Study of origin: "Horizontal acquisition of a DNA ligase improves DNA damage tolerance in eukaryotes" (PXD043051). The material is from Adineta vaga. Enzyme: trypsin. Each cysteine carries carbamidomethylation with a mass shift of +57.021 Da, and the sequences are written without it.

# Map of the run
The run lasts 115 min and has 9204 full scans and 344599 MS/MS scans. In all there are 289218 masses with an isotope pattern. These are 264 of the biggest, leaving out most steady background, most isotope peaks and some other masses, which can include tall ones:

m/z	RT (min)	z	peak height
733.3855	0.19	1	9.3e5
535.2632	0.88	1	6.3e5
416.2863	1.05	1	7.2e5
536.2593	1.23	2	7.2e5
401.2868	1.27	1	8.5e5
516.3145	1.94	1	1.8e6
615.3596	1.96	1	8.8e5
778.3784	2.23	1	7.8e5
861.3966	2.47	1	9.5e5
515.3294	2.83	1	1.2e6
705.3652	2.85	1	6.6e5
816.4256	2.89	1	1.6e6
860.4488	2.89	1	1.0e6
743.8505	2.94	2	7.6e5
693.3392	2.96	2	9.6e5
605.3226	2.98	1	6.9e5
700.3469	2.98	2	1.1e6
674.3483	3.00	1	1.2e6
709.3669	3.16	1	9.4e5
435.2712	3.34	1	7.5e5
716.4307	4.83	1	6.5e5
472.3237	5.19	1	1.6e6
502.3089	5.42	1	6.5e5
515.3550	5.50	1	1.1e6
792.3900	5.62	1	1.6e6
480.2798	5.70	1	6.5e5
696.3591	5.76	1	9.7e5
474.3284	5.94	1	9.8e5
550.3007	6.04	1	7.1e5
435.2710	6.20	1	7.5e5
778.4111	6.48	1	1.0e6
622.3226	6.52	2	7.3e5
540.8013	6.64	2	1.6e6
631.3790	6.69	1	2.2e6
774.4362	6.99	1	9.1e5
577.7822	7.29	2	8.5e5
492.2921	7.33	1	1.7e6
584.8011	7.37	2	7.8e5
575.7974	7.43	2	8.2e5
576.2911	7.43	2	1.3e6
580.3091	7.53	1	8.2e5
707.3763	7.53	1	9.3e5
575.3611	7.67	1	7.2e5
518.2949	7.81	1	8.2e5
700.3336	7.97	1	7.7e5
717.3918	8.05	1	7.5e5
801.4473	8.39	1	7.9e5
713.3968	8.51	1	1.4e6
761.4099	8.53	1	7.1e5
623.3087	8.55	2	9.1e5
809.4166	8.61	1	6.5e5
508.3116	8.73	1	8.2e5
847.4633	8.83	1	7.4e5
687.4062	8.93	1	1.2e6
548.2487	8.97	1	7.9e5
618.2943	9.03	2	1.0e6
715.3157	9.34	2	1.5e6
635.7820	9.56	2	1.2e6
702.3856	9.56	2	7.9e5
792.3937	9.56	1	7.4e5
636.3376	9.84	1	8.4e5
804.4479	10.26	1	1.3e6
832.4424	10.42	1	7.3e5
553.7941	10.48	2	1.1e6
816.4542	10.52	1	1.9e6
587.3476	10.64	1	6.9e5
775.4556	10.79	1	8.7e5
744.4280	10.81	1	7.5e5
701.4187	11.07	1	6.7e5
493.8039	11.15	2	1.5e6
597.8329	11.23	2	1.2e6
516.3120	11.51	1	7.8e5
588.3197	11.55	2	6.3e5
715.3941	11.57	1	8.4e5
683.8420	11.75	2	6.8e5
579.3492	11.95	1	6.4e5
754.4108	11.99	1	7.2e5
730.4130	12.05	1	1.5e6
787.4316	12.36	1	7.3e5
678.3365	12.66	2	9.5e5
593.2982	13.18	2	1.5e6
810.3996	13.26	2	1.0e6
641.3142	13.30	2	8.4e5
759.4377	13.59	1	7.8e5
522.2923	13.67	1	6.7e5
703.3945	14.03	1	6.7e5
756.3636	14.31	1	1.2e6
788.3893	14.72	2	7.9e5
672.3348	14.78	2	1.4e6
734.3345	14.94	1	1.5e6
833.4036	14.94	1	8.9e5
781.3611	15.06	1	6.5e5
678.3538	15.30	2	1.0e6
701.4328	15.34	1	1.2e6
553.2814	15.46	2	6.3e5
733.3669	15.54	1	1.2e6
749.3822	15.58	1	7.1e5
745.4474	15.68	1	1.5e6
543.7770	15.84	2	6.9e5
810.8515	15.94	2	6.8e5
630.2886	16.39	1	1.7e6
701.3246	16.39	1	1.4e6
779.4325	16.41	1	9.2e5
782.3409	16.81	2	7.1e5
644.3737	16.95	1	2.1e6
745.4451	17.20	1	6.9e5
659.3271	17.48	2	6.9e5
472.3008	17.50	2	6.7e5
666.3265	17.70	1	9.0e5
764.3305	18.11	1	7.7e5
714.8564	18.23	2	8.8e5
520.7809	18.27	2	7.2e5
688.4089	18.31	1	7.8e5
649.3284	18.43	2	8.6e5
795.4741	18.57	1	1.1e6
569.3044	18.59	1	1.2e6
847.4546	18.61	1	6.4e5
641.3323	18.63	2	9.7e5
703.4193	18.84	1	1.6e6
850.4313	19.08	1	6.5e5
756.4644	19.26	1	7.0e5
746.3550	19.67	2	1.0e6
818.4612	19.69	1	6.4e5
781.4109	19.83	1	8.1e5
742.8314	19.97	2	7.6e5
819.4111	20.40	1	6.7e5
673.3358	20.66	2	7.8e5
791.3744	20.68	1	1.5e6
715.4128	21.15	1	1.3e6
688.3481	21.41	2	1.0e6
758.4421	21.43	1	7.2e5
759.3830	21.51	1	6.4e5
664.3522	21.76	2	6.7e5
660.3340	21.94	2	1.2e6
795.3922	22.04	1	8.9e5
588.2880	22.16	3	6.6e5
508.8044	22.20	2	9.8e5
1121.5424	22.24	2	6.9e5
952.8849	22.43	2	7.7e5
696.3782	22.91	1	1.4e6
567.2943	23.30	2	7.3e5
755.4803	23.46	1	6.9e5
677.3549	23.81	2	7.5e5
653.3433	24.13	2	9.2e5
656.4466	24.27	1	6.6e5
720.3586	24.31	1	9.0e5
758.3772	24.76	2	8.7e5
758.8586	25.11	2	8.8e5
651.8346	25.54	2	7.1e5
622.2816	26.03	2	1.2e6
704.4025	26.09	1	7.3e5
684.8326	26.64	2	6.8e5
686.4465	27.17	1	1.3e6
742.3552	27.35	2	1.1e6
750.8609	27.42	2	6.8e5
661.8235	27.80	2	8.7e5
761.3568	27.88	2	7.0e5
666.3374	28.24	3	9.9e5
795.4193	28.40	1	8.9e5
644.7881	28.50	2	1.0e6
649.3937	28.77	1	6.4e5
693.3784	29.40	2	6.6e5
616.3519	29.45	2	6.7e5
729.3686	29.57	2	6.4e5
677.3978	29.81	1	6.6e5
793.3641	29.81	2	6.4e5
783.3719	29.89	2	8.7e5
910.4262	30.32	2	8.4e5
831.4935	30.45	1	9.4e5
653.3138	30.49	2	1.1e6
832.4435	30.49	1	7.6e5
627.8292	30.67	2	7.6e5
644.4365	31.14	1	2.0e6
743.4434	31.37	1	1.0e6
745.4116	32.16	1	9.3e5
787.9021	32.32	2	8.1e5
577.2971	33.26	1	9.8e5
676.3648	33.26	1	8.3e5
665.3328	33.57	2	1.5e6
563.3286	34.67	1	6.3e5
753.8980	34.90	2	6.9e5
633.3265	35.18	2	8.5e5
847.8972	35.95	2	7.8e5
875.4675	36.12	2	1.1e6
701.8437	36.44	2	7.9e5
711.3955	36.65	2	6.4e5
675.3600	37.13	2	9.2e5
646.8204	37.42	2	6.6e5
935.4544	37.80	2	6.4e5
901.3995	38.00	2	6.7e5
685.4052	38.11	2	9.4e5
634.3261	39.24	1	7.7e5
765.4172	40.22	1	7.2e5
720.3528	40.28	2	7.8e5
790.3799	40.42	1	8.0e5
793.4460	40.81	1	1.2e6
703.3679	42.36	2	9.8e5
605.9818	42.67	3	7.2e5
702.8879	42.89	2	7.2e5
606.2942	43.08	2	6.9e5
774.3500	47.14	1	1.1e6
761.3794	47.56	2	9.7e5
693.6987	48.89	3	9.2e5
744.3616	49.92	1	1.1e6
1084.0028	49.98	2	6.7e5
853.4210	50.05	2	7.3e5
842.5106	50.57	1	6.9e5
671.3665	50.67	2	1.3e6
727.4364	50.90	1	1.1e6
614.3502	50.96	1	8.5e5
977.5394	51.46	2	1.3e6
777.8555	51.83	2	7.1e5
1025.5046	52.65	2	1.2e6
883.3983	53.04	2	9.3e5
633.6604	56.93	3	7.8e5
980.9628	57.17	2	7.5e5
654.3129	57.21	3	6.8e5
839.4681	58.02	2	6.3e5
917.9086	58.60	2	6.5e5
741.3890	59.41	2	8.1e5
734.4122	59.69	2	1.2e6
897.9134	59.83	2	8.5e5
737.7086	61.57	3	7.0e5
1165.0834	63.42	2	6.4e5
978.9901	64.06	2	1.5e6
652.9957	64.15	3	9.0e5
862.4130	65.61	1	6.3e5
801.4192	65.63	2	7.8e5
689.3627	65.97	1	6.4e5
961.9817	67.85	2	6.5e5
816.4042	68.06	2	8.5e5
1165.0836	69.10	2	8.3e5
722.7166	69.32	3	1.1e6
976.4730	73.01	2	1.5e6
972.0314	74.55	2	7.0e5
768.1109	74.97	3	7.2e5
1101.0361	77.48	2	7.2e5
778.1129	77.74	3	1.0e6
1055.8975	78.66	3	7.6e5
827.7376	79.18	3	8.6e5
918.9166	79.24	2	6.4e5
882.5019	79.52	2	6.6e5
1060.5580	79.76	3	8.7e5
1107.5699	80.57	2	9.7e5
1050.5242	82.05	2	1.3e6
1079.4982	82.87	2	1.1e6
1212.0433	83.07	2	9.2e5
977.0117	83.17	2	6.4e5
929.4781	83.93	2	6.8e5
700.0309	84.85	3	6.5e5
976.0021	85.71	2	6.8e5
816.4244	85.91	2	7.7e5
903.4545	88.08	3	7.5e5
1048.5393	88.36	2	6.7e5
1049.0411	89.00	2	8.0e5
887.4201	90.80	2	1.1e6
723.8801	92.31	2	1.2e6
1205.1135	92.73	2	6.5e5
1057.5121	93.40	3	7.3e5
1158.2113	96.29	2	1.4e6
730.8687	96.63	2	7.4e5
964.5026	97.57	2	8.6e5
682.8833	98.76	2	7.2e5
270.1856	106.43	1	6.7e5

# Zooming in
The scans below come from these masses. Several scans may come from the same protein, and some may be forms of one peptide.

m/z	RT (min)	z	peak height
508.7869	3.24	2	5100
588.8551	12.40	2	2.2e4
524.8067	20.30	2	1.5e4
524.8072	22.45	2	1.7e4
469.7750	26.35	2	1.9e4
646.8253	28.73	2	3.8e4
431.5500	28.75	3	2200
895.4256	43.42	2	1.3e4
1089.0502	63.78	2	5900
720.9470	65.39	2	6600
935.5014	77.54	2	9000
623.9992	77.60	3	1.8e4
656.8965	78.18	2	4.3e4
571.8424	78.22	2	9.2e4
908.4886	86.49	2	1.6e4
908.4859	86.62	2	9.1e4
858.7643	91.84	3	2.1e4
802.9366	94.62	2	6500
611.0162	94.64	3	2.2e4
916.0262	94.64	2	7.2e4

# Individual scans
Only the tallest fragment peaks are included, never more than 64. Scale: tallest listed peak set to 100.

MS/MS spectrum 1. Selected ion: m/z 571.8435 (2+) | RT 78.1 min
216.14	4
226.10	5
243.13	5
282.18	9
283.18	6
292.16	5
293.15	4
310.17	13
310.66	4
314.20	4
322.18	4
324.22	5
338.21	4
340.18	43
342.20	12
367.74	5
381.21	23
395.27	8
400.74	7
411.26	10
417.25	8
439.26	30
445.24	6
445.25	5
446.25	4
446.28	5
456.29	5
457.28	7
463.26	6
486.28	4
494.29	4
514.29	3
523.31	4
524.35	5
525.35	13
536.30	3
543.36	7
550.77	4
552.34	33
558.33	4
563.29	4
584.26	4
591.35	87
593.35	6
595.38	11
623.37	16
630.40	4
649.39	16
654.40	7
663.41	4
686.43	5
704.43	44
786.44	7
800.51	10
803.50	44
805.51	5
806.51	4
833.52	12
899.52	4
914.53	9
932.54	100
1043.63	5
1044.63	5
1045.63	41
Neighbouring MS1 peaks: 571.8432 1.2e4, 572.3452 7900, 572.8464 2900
Ranking: {"PIEVLPIAYK": 0.99}
Protein: ribose-5-phosphate isomerase (KXQ929_LOCUS9992, A0A818TR66, Adineta steineri)
Peaks accounted for: 243.13 internal IE | 292.16 y(2)-H2O | 293.15 y(2)-NH3 | 310.17 y(2) | 322.18 b(3)-H2O | 340.18 b(3) | 342.20 internal IEV | 381.21 y(3) | 395.27 internal LPIA | 411.26 a(4) | 439.26 b(4) | 494.29 y(4) | 524.35 a(5) | 552.34 b(5) | 591.35 y(5) | 649.39 b(6) | 704.43 y(6) | 803.50 y(7) | 833.52 b(8) | 914.53 y(8)-H2O | 932.54 y(8) | 1045.63 y(9)

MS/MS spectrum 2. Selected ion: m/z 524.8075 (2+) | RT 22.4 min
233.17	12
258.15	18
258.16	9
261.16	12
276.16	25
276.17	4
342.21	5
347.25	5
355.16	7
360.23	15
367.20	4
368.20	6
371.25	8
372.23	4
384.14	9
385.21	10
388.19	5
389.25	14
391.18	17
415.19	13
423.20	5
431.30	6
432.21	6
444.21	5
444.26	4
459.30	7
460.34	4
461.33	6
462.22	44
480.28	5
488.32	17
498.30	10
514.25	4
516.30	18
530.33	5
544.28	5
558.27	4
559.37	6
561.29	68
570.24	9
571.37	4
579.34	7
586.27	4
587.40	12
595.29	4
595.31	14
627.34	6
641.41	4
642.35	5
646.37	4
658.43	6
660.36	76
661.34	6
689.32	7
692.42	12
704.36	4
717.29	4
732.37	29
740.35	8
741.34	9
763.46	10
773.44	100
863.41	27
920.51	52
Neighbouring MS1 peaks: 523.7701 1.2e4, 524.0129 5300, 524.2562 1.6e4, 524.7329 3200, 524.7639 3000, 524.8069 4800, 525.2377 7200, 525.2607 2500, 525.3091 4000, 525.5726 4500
Ranking: {"KFIVVADEK": 0.99}
Protein: ribose-5-phosphate isomerase (KXQ929_LOCUS9992, A0A818TR66, Adineta steineri)
Peaks accounted for: 258.15 y(2)-H2O | 258.16 b(2)-H2O | 261.16 internal FI | 276.16 y(2) | 276.17 b(2) | 360.23 internal FIV | 371.25 b(3)-H2O | 372.23 b(3)-NH3 | 385.21 internal VVAD | 389.25 b(3) | 391.18 y(3) | 415.19 internal VADE | 444.21 y(4)-H2O | 459.30 internal FIVV | 462.22 y(4) | 488.32 b(4) | 516.30 p-NH3++ | 561.29 y(5) | 587.40 b(5) | 641.41 b(6)-NH3 | 642.35 y(6)-H2O | 658.43 b(6) | 660.36 y(6) | 920.51 y(8)

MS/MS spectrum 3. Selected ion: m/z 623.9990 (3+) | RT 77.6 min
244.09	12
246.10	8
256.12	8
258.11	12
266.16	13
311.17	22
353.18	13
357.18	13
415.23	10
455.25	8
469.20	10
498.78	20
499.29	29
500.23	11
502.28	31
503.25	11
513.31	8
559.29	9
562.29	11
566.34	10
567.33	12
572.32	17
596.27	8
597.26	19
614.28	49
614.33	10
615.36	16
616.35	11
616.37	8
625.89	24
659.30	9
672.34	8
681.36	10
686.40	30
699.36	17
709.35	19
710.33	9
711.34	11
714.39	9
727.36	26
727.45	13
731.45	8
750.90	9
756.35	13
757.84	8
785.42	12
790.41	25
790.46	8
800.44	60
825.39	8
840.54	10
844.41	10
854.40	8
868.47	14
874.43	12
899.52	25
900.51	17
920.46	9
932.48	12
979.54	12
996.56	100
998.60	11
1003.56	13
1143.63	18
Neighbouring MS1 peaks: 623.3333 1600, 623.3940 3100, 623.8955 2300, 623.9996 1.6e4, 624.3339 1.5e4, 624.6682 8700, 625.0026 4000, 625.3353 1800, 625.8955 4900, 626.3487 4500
Ranking: no confident match

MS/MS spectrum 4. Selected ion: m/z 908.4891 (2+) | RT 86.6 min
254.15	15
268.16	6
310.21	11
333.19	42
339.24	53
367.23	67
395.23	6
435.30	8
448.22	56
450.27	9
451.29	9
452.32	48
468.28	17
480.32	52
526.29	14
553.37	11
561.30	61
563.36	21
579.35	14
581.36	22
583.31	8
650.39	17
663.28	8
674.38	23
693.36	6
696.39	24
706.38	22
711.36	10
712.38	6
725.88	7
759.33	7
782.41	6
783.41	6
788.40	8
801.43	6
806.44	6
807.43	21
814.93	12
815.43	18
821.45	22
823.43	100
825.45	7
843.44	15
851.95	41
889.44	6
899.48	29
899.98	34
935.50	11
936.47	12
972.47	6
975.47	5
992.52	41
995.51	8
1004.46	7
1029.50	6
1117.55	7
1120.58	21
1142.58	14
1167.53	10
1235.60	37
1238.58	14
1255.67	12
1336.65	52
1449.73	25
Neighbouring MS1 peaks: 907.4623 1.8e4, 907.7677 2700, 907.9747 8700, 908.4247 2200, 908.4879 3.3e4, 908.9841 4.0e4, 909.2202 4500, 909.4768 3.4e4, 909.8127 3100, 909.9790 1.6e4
Ranking: {"LGPVLTDQANFIVDWK": 0.95, "LGPVLTDQANFVIDWK": 0.05}
Protein: a variant or close relative of ribose-5-phosphate isomerase (KXQ929_LOCUS9992, A0A818TR66, Adineta steineri)
Fragments explained for the first candidate: 254.15 internal GPV | 268.16 b(3) | 310.21 internal PVL | 333.19 y(2) | 339.24 a(4) | 367.23 b(4) | 448.22 y(3) | 452.32 a(5) | 480.32 b(5) | 526.29 internal PVLTD | 553.37 a(6) | 563.36 b(6)-H2O | 581.36 b(6) | 696.39 b(7) | 806.44 b(8)-H2O | 814.93 y(14)-NH3++ | 815.43 y(14)-NH3++ M+1 | 823.43 y(14)++ | 843.44 y(15)-NH3++ | 851.95 y(15)++ | 899.48 p-H2O++ | 899.98 p-NH3++ | 992.52 y(8) | 1120.58 y(9) | 1235.60 y(10) | 1336.65 y(11) | 1449.73 y(12)

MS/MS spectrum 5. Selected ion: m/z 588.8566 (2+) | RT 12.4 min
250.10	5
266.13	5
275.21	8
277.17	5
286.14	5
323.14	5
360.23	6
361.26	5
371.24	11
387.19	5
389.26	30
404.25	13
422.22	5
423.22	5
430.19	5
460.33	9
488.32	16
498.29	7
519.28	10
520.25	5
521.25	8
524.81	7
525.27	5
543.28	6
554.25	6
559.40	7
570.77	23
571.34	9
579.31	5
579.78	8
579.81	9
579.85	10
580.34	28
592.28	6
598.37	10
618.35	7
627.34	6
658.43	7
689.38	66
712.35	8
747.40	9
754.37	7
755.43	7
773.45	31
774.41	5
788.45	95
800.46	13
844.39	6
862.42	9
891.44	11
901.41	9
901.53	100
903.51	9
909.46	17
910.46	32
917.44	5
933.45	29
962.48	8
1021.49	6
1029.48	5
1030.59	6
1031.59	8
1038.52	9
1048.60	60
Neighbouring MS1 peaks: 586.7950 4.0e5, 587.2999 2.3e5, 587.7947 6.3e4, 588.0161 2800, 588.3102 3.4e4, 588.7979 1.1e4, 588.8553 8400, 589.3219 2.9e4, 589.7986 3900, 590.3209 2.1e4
Relative to scan 2, this peptide measures about 128.10 Da heavier. Recurring here: scan 2's b(3), b(4) and b(6). Shifted by that mass: that scan's y(2) to 404.25 (y(3) here), y(3) to 519.28 (y(4) here), y(5) to 689.38 (y(6) here), y(6) to 788.45 (y(7) here), y(8) to 1048.60 (y(9) here).
Ranking: {"KFIVVADEKK": 0.99}
Protein: ribose-5-phosphate isomerase (KXQ929_LOCUS9992, A0A818TR66, Adineta steineri)
Peaks accounted for: 275.21 y(2) | 360.23 internal FIV | 361.26 a(3) | 371.24 b(3)-H2O | 389.26 b(3) | 404.25 y(3) | 460.33 a(4) | 488.32 b(4) | 519.28 y(4) | 524.81 y(9)++ | 579.85 p-H2O++ | 580.34 p-NH3++ | 658.43 b(6) | 689.38 y(6) | 773.45 b(7) | 788.45 y(7) | 901.53 y(8) | 1030.59 b(9) | 1031.59 y(9)-NH3 | 1048.60 y(9)

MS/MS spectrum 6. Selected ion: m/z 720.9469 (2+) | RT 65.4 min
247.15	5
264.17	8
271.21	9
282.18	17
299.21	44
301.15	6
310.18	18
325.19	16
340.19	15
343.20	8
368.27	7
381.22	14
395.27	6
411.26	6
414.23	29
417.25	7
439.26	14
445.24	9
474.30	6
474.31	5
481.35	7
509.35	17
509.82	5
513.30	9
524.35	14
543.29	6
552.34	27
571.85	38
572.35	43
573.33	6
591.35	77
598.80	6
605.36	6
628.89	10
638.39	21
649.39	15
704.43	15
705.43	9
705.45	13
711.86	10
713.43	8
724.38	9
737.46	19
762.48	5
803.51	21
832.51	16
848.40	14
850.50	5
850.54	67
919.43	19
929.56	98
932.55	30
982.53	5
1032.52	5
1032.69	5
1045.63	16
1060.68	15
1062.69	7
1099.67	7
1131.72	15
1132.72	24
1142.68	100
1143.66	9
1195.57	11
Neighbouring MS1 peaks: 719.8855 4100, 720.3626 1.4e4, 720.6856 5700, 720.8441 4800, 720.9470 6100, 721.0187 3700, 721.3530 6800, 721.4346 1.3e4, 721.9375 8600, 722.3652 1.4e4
Relative to scan 1, the neutral mass is about 298.21 Da heavier. Recurring here: scan 1's y(2), y(3), y(5), y(6), y(7), y(8) and y(9). Shifted by that mass: scan 1's b(3) to 638.39 (b(6) here), b(4) to 737.46 (b(7) here), b(5) to 850.54 (b(8) here), b(8) to 1131.72 (b(11) here).
Ranking: {"KGIPIEVLPIAYK": 0.99}
Protein: ribose-5-phosphate isomerase (KXQ929_LOCUS9992, A0A818TR66, Adineta steineri)
Peaks accounted for: 271.21 a(3) | 282.18 b(3)-NH3 | 299.21 b(3) | 310.18 y(2) | 340.19 internal PIE | 381.22 y(3) | 395.27 internal LPIA | 439.26 internal PIEV | 445.24 internal PIAY | 474.30 b(9)++ | 481.35 a(5) | 509.35 b(5) | 552.34 internal PIEVL | 571.85 y(10)++ | 572.35 y(10)++ M+1 | 591.35 y(5) | 638.39 b(6) | 649.39 internal PIEVLP | 704.43 y(6) | 737.46 b(7) | 803.51 y(7) | 850.54 b(8) | 932.55 y(8) | 1032.69 a(10) | 1045.63 y(9) | 1060.68 b(10) | 1131.72 b(11) | 1142.68 y(10)
Likely interfering peptide: LTQAVPGQLFIVR (2+, m/z 721.43): 343.20 b(3) | 414.23 b(4) | 513.30 b(5) | 929.56 y(8) | 1099.67 y(10)

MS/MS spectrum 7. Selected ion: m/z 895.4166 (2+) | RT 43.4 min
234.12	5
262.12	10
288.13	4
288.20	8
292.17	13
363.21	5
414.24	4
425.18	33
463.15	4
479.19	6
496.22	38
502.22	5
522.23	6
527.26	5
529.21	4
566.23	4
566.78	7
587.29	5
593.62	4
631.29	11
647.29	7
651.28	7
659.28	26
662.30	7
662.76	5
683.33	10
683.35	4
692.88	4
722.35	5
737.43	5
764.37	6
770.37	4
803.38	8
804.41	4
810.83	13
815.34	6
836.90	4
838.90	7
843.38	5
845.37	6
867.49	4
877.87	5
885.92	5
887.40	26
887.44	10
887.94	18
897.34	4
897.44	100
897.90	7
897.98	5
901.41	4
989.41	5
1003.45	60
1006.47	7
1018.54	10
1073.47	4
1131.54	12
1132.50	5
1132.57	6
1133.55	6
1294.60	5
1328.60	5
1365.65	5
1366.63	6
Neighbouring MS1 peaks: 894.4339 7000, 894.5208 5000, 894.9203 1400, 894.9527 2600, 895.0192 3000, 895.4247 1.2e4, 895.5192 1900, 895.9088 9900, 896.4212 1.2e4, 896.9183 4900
Ranking: {"NFYAYKPMENDELR": 0.90}
Protein: Major facilitator superfamily (MFS) profile domain-containing protein (EDS130_LOCUS4820, A0A813SVJ3, Adineta ricciae)
Peaks accounted for: 234.12 a(2) | 262.12 b(2) | 288.20 y(2) | 425.18 b(3) | 479.19 b(4)-NH3 | 496.22 b(4) | 631.29 a(5) | 659.28 b(5) | 683.33 y(11)++ | 1003.45 y(8) | 1131.54 y(9) | 1294.60 y(10) | 1365.65 y(11)

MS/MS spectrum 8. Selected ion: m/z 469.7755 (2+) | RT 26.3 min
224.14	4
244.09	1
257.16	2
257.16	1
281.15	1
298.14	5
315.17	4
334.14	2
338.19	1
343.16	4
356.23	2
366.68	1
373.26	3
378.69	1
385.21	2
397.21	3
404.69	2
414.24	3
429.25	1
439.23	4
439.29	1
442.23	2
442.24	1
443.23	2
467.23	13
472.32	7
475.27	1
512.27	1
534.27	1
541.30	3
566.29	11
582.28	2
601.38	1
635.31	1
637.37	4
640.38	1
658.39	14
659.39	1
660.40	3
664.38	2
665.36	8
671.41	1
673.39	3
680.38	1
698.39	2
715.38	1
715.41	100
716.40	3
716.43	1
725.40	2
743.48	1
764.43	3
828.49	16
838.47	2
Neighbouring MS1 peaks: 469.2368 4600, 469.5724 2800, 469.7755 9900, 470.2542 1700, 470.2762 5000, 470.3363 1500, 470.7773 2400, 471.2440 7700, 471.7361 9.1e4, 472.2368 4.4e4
Ranking: none found

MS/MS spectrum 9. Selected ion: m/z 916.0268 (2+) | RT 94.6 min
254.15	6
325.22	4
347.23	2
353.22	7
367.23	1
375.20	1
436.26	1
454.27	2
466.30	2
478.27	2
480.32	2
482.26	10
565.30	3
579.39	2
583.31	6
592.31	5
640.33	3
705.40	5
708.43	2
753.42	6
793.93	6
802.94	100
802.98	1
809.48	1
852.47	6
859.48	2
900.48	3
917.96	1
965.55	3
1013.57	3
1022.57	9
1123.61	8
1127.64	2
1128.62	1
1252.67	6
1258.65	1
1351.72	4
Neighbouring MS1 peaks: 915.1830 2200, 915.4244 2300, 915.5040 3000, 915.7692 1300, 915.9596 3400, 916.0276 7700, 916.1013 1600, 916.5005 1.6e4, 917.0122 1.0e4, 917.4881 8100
Ranking: {"LIPGVVETGLFINMISK": 0.99}
Protein: ribose-5-phosphate isomerase (KXQ929_LOCUS9992, A0A818TR66, Adineta steineri)
Peaks accounted for: 254.15 internal PGV | 347.23 y(3) | 353.22 internal PGVV | 367.23 internal IPGV | 375.20 internal FIN | 478.27 y(4) | 480.32 b(5) | 482.26 internal PGVVE | 579.39 b(6) | 583.31 internal PGVVET | 592.31 y(5) | 705.40 y(6) | 708.43 b(7) | 793.93 y(15)-H2O++ | 802.94 y(15)++ | 809.48 b(8) | 852.47 y(7) | 859.48 y(16)++ | 965.55 y(8) | 1022.57 y(9) | 1123.61 y(10) | 1252.67 y(11) | 1351.72 y(12)

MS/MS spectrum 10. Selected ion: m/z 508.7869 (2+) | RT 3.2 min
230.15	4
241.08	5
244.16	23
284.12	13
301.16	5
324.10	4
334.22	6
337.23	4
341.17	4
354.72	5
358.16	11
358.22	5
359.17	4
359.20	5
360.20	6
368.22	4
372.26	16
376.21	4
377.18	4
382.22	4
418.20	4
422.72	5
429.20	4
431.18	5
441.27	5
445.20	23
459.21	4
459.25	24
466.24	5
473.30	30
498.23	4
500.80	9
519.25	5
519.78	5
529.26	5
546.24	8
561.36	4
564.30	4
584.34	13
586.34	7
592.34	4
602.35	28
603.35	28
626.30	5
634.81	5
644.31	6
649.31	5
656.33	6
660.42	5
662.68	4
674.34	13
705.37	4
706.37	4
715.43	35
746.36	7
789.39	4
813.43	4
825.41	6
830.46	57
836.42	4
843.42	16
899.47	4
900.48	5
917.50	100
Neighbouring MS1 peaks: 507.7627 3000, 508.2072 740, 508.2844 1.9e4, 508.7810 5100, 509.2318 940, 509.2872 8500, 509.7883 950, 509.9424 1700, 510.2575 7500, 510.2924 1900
Ranking: {"VSDLETKPK": 0.99}
Protein: ribose-5-phosphate isomerase (KXQ929_LOCUS9992, A0A818TR66, Adineta steineri)
Peaks accounted for: 244.16 y(2) | 284.12 b(3)-H2O | 358.22 y(6)++ | 359.20 internal ETK | 372.26 y(3) | 445.20 internal SDLE | 459.21 internal DLET | 459.25 y(8)++ | 473.30 y(4) | 584.34 y(5)-H2O | 602.35 y(5) | 715.43 y(6) | 813.43 y(7)-NH3 | 830.46 y(7) | 899.47 y(8)-H2O | 900.48 y(8)-NH3 | 917.50 y(8)

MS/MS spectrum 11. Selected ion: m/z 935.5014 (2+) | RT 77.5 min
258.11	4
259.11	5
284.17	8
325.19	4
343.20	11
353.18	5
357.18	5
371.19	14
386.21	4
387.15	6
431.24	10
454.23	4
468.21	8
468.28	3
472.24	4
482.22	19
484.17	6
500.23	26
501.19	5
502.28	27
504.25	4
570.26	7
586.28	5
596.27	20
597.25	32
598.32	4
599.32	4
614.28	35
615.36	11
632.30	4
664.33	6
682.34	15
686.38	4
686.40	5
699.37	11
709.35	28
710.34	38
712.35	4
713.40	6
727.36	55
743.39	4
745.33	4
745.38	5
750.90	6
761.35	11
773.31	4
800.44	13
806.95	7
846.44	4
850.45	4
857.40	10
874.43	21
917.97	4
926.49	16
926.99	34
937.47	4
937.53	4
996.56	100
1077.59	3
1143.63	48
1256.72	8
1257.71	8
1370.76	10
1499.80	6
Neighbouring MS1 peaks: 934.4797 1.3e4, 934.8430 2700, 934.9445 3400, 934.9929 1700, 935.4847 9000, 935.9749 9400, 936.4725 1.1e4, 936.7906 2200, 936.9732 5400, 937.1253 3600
Ranking: no reliable match

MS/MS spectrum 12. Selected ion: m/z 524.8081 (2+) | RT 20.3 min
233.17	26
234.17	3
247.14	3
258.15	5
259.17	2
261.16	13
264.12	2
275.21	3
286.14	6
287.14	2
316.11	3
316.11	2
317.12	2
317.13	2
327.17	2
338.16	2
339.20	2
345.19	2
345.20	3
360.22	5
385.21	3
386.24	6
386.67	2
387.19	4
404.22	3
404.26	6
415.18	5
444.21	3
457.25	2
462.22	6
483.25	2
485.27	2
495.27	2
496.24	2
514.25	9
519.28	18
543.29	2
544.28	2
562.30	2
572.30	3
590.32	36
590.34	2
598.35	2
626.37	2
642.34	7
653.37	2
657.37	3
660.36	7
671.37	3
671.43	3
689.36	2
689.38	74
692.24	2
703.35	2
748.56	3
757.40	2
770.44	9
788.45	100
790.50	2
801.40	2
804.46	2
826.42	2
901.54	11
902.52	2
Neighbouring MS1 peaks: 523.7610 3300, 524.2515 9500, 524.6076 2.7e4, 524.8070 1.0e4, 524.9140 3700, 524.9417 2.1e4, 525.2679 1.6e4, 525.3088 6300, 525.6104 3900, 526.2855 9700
Against scan 5, this peptide measures about 128.10 Da lighter. Recurring here: scan 5's y(2), y(3), y(4), y(6), y(7) and y(8). Moved by the same mass: that scan's b(3) to 261.16 (b(2) here), b(4) to 360.22 (b(3) here).
Ranking: {"FIVVADEKK": 0.99}
Protein: ribose-5-phosphate isomerase (KXQ929_LOCUS9992, A0A818TR66, Adineta steineri)
Peaks accounted for: 233.17 a(2) | 261.16 b(2) | 275.21 y(2) | 286.14 internal VAD | 316.11 internal ADE | 345.20 y(6)++ | 360.22 b(3) | 385.21 internal VVAD | 386.24 y(3)-H2O | 404.26 y(3) | 415.18 internal VADE | 444.21 internal ADEK | 519.28 y(4) | 572.30 y(5)-H2O | 590.32 y(5) | 671.37 y(6)-H2O | 689.38 y(6) | 770.44 y(7)-H2O | 788.45 y(7) | 901.54 y(8)

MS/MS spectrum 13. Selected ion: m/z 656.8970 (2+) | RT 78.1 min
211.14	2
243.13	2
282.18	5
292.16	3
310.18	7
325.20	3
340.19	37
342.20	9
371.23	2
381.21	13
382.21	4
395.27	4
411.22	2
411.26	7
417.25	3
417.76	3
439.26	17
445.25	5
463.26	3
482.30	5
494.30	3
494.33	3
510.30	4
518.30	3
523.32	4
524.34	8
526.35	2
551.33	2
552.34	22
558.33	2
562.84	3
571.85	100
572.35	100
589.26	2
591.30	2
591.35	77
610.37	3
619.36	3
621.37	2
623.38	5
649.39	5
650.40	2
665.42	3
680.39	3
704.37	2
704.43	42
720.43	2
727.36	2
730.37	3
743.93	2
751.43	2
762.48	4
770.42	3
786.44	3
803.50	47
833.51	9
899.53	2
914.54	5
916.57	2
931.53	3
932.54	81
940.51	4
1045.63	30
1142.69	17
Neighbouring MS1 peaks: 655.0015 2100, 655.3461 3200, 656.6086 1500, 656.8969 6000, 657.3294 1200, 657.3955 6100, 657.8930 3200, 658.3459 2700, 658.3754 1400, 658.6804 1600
Compared with scan 6, this peptide measures about 128.10 Da lighter. Shared peaks include that scan's y(3), y(5), y(6), y(7), y(8), y(9), y(10) and y(10)++. Shifted by that mass: that scan's b(6) to 510.30 (b(5) here).
Ranking: {"GIPIEVLPIAYK": 0.99}
Protein: ribose-5-phosphate isomerase (KXQ929_LOCUS9992, A0A818TR66, Adineta steineri)
Peaks accounted for: 211.14 internal IP | 243.13 internal IE | 282.18 internal PIA | 292.16 y(2)-H2O | 310.18 y(2) | 340.19 internal PIE | 381.21 y(3) | 395.27 internal LPIA | 439.26 internal PIEV | 445.25 internal PIAY | 482.30 a(5) | 494.30 y(4) | 510.30 b(5) | 523.32 y(9)++ | 552.34 internal PIEVL | 562.84 y(10)-H2O++ | 571.85 y(10)++ | 572.35 y(10)++ M+1 | 591.35 y(5) | 704.43 y(6) | 803.50 y(7) | 914.54 y(8)-H2O | 932.54 y(8) | 1045.63 y(9) | 1142.69 y(10)

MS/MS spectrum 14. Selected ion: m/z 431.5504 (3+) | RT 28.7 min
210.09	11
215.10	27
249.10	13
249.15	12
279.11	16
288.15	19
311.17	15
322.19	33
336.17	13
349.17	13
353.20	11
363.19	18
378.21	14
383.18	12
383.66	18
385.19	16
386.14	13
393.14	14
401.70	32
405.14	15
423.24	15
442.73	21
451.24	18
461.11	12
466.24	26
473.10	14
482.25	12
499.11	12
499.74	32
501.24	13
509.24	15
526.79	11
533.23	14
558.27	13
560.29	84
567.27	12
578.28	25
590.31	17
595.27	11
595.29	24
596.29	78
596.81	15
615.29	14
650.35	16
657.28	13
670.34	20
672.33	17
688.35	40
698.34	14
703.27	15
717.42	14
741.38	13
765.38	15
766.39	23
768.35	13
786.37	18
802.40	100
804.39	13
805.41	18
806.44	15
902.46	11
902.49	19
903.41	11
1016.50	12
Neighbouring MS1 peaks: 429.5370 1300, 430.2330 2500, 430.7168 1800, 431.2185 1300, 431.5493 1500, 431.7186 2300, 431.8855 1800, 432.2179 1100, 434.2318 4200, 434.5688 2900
Ranking: {"LYDVNQHTFR": 0.99}
Protein: ribose-5-phosphate isomerase (KXQ929_LOCUS9992, A0A818TR66, Adineta steineri)
Peaks accounted for: 322.19 y(2) | 336.17 y(5)-NH3++ | 401.70 y(6)++ | 423.24 y(3) | 451.24 y(7)++ | 499.74 y(8)-H2O++ | 560.29 y(4) | 670.34 y(5)-H2O | 688.35 y(5) | 802.40 y(6) | 1016.50 y(8)

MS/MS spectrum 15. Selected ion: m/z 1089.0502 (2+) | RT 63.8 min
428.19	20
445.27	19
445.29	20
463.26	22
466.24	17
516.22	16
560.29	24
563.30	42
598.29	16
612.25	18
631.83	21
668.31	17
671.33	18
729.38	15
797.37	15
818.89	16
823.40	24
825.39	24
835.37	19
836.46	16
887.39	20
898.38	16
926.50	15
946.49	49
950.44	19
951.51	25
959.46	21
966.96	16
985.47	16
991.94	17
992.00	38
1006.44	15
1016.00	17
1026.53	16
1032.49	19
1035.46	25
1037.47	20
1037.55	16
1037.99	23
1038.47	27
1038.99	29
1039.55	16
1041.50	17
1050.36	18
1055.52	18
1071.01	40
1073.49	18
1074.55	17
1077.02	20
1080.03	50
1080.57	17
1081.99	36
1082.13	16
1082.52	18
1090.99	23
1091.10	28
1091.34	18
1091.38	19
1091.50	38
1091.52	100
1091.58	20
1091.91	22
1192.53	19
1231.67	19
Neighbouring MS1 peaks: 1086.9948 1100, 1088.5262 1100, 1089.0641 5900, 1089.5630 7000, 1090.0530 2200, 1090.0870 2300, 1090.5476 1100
Ranking: none found

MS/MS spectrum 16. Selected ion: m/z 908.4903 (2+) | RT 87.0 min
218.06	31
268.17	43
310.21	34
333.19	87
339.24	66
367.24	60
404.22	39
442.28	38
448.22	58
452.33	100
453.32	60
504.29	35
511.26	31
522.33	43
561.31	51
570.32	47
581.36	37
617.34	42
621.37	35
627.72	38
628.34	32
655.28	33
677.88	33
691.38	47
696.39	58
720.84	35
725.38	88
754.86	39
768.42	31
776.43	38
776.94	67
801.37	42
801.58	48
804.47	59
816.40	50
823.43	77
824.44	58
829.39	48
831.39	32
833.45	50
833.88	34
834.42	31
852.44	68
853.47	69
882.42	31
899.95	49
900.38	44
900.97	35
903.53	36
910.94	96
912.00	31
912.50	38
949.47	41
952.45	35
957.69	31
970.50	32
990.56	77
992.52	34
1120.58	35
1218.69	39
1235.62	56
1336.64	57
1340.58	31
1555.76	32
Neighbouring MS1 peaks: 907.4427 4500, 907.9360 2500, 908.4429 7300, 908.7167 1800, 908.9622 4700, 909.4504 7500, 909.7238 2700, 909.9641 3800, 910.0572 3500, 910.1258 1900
The same precursor as scan 4 and at about the same time. Shared peaks include scan 4's b(7), y(2), y(3), y(8), y(9), y(10), y(11) and y(14)++.
Ranking: {"LGPVLTDQANFIVDWK": 0.98}
Protein: a variant or close relative of ribose-5-phosphate isomerase (KXQ929_LOCUS9992, A0A818TR66, Adineta steineri)
Peaks accounted for: 268.17 b(3) | 310.21 internal PVL | 333.19 y(2) | 339.24 a(4) | 367.24 b(4) | 448.22 y(3) | 581.36 b(6) | 696.39 b(7) | 725.38 y(12)++ | 823.43 y(14)++ | 824.44 b(8) | 992.52 y(8) | 1120.58 y(9) | 1235.62 y(10) | 1336.64 y(11)

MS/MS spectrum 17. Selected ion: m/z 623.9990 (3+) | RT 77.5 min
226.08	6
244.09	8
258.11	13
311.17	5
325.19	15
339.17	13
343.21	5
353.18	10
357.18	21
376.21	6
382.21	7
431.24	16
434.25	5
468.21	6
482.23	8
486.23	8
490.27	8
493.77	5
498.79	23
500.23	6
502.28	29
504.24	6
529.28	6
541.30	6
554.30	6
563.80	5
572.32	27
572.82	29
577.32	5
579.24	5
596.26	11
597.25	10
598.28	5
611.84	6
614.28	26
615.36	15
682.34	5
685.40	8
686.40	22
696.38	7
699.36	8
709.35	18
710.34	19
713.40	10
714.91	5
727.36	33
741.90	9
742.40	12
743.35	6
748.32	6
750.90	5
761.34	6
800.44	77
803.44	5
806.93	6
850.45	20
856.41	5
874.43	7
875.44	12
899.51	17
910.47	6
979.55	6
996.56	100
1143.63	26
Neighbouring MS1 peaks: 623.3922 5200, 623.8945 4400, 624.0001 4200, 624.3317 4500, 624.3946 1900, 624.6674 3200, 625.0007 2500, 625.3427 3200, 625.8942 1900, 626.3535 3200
Ranking: unassigned

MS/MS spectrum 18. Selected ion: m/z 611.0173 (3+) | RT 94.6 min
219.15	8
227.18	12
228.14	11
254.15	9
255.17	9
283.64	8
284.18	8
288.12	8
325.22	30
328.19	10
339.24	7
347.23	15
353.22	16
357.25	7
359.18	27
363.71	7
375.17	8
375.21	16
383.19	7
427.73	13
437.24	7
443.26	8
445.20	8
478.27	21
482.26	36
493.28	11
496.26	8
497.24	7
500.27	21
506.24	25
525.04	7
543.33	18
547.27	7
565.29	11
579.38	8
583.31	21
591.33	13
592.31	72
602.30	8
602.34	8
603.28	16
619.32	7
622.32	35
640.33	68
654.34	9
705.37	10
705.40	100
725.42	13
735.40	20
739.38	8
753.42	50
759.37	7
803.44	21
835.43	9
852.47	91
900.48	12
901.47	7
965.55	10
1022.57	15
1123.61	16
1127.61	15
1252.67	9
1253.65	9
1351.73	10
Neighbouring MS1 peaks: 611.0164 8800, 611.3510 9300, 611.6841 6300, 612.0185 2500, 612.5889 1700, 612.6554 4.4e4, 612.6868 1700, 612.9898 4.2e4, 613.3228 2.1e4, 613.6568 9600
The same neutral mass as scan 9, in a different charge state and at about the same time. Recurring here: that scan's y(5), y(6), y(7), y(8), y(9), y(10), y(11) and y(12).
Ranking: {"LIPGVVETGLFINMISK": 0.99}
Protein: ribose-5-phosphate isomerase (KXQ929_LOCUS9992, A0A818TR66, Adineta steineri)
Peaks accounted for: 227.18 b(2) | 254.15 internal PGV | 288.12 internal ETG | 328.19 internal VVE | 347.23 y(3) | 353.22 internal PGVV | 359.18 internal INM | 478.27 y(4) | 482.26 internal PGVVE | 506.24 internal FINM | 579.38 b(6) | 583.31 internal PGVVET | 592.31 y(5) | 705.40 y(6) | 835.43 y(7)-NH3 | 852.47 y(7) | 965.55 y(8) | 1022.57 y(9) | 1123.61 y(10) | 1252.67 y(11) | 1351.73 y(12)

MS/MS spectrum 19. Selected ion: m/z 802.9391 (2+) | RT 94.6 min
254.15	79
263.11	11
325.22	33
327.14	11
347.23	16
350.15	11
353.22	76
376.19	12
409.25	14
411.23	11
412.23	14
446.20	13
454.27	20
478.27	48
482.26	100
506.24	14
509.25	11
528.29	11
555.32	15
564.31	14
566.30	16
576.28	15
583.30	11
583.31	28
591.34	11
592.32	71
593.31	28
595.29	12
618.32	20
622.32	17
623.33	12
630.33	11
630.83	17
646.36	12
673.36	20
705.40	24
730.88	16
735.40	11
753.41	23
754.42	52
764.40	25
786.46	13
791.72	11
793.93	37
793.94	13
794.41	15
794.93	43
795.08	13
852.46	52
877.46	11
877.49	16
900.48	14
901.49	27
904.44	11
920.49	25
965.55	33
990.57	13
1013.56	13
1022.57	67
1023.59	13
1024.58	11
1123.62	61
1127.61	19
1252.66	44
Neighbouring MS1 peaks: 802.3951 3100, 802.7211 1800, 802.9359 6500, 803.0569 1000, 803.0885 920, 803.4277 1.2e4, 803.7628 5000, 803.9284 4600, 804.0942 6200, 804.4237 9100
Relative to scan 18, the neutral mass is about 226.17 Da lighter. The two peak together, so the shorter may have broken off the longer in the ion source. The peaks in common include scan 18's y(4), y(5), y(6), y(7), y(8), y(9), y(10) and y(11). Shifted by that mass: that scan's b(6) to 353.22 (b(4) here).
Ranking: {"PGVVETGLFINMISK": 0.99}
Protein: ribose-5-phosphate isomerase (KXQ929_LOCUS9992, A0A818TR66, Adineta steineri)
Peaks accounted for: 254.15 b(3) | 325.22 a(4) | 347.23 y(3) | 353.22 b(4) | 454.27 a(5) | 478.27 y(4) | 482.26 b(5) | 506.24 internal FINM | 555.32 a(6) | 583.31 b(6) | 592.32 y(5) | 618.32 y(11)-NH3++ | 622.32 b(7)-H2O | 705.40 y(6) | 735.40 b(8)-H2O | 753.41 b(8) | 754.42 y(14)++ | 793.94 p-H2O++ | 852.46 y(7) | 900.48 b(9) | 965.55 y(8) | 1013.56 b(10) | 1022.57 y(9) | 1123.62 y(10) | 1127.61 b(11) | 1252.66 y(11)

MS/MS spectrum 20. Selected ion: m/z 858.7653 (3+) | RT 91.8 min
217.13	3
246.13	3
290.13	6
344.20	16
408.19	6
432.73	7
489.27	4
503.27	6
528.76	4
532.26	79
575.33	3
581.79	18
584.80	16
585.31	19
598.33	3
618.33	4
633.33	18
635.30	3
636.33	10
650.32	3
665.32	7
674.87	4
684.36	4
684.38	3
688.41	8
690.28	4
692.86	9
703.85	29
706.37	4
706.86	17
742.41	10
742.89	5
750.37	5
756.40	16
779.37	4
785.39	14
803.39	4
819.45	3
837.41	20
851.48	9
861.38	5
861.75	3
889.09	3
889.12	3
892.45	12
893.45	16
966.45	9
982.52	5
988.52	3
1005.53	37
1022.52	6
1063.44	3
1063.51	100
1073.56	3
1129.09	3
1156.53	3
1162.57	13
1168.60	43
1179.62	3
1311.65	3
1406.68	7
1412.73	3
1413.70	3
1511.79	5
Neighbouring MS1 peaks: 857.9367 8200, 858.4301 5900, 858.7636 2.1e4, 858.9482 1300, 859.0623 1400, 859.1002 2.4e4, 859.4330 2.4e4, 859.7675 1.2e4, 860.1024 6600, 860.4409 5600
Ranking: none found

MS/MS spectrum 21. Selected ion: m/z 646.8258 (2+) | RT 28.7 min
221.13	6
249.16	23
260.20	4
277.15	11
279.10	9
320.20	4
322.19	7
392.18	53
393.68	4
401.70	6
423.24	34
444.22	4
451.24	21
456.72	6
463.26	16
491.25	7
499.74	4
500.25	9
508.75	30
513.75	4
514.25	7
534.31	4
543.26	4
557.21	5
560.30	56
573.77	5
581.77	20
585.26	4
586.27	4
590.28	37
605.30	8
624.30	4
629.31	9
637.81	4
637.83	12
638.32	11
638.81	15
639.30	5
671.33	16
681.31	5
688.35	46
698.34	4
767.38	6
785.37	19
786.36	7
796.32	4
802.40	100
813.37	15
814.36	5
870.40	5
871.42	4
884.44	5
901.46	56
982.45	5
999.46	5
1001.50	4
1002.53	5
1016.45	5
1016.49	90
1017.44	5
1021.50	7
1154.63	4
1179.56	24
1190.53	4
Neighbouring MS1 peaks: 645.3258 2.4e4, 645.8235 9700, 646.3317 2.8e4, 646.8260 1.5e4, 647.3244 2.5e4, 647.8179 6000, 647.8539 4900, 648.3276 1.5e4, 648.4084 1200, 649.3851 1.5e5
Same neutral mass as scan 14, in a different charge state and at about the same time. The peaks in common include scan 14's y(2), y(3), y(4), y(5), y(6), y(6)++, y(7)++ and y(8).
Ranking: {"LYDVNQHTFR": 0.99}
Protein: ribose-5-phosphate isomerase (KXQ929_LOCUS9992, A0A818TR66, Adineta steineri)
Peaks accounted for: 249.16 a(2) | 277.15 b(2) | 279.10 internal YD | 322.19 y(2) | 392.18 b(3) | 401.70 y(6)++ | 423.24 y(3) | 451.24 y(7)++ | 463.26 a(4) | 491.25 b(4) | 499.74 y(8)-H2O++ | 508.75 y(8)++ | 560.30 y(4) | 581.77 y(9)-NH3++ | 590.28 y(9)++ | 605.30 b(5) | 671.33 y(5)-NH3 | 688.35 y(5) | 785.37 y(6)-NH3 | 802.40 y(6) | 884.44 y(7)-NH3 | 999.46 y(8)-NH3 | 1016.49 y(8) | 1179.56 y(9)

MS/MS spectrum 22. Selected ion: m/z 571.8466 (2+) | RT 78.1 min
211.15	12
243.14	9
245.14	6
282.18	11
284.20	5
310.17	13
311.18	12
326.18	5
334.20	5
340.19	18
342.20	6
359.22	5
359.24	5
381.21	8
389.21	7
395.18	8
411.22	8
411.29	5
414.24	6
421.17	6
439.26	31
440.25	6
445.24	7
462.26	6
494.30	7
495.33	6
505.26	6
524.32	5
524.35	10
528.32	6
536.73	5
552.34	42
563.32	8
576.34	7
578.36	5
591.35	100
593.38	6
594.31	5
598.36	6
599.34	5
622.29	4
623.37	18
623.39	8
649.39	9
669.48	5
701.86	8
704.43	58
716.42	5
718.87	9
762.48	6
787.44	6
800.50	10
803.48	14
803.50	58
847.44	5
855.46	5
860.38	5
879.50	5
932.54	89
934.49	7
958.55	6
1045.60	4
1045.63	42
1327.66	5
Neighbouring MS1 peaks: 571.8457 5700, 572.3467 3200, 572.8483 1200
Same precursor as scan 1 and at about the same time. The peaks in common include scan 1's b(6), y(2), y(4), y(5), y(6), y(7), y(8) and y(9).
Ranking: {"PIEVLPIAYK": 0.99}
Protein: ribose-5-phosphate isomerase (KXQ929_LOCUS9992, A0A818TR66, Adineta steineri)
Peaks accounted for: 211.15 b(2) | 282.18 internal PIA | 310.17 y(2) | 340.19 b(3) | 342.20 internal IEV | 439.26 b(4) | 494.30 y(4) | 524.35 a(5) | 552.34 b(5) | 563.32 p-NH3++ | 591.35 y(5) | 649.39 b(6) | 704.43 y(6) | 762.48 b(7) | 803.50 y(7) | 932.54 y(8) | 1045.63 y(9)

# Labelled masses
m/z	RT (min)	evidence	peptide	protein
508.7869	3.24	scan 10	VSDLETKPK	ribose-5-phosphate isomerase (A0A818TR66)
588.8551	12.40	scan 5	KFIVVADEKK	ribose-5-phosphate isomerase (A0A818TR66)
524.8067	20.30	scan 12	FIVVADEKK	ribose-5-phosphate isomerase (A0A818TR66)
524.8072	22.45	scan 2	KFIVVADEK	ribose-5-phosphate isomerase (A0A818TR66)
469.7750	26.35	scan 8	unlabelled	-
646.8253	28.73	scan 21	LYDVNQHTFR	ribose-5-phosphate isomerase (A0A818TR66)
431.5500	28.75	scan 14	LYDVNQHTFR	ribose-5-phosphate isomerase (A0A818TR66)
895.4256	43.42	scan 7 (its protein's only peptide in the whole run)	NFYAYKPMENDELR	Major facilitator superfamily (MFS) profile domain-containing protein (A0A813SVJ3) (rests on one peptide)
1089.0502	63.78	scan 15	unlabelled	-
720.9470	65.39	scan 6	KGIPIEVLPIAYK	ribose-5-phosphate isomerase (A0A818TR66)
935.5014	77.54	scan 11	unlabelled	-
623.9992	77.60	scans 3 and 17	unlabelled	-
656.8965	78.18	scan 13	GIPIEVLPIAYK	ribose-5-phosphate isomerase (A0A818TR66)
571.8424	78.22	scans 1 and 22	PIEVLPIAYK	ribose-5-phosphate isomerase (A0A818TR66)
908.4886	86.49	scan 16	LGPVLTDQANFIVDWK	a variant or close relative of ribose-5-phosphate isomerase (A0A818TR66)
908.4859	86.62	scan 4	LGPVLTDQANFIVDWK	a variant or close relative of ribose-5-phosphate isomerase (A0A818TR66)
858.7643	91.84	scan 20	unlabelled	-
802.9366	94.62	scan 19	PGVVETGLFINMISK	ribose-5-phosphate isomerase (A0A818TR66)
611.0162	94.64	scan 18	LIPGVVETGLFINMISK	ribose-5-phosphate isomerase (A0A818TR66)
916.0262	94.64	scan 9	LIPGVVETGLFINMISK	ribose-5-phosphate isomerase (A0A818TR66)

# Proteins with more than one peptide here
- Scans 1, 2, 4, 5, 6, 9, 10, 12, 13, 14, 16, 18, 19, 21 and 22: 11 peptides of ribose-5-phosphate isomerase (KXQ929_LOCUS9992, A0A818TR66, Adineta steineri) or of its close relatives.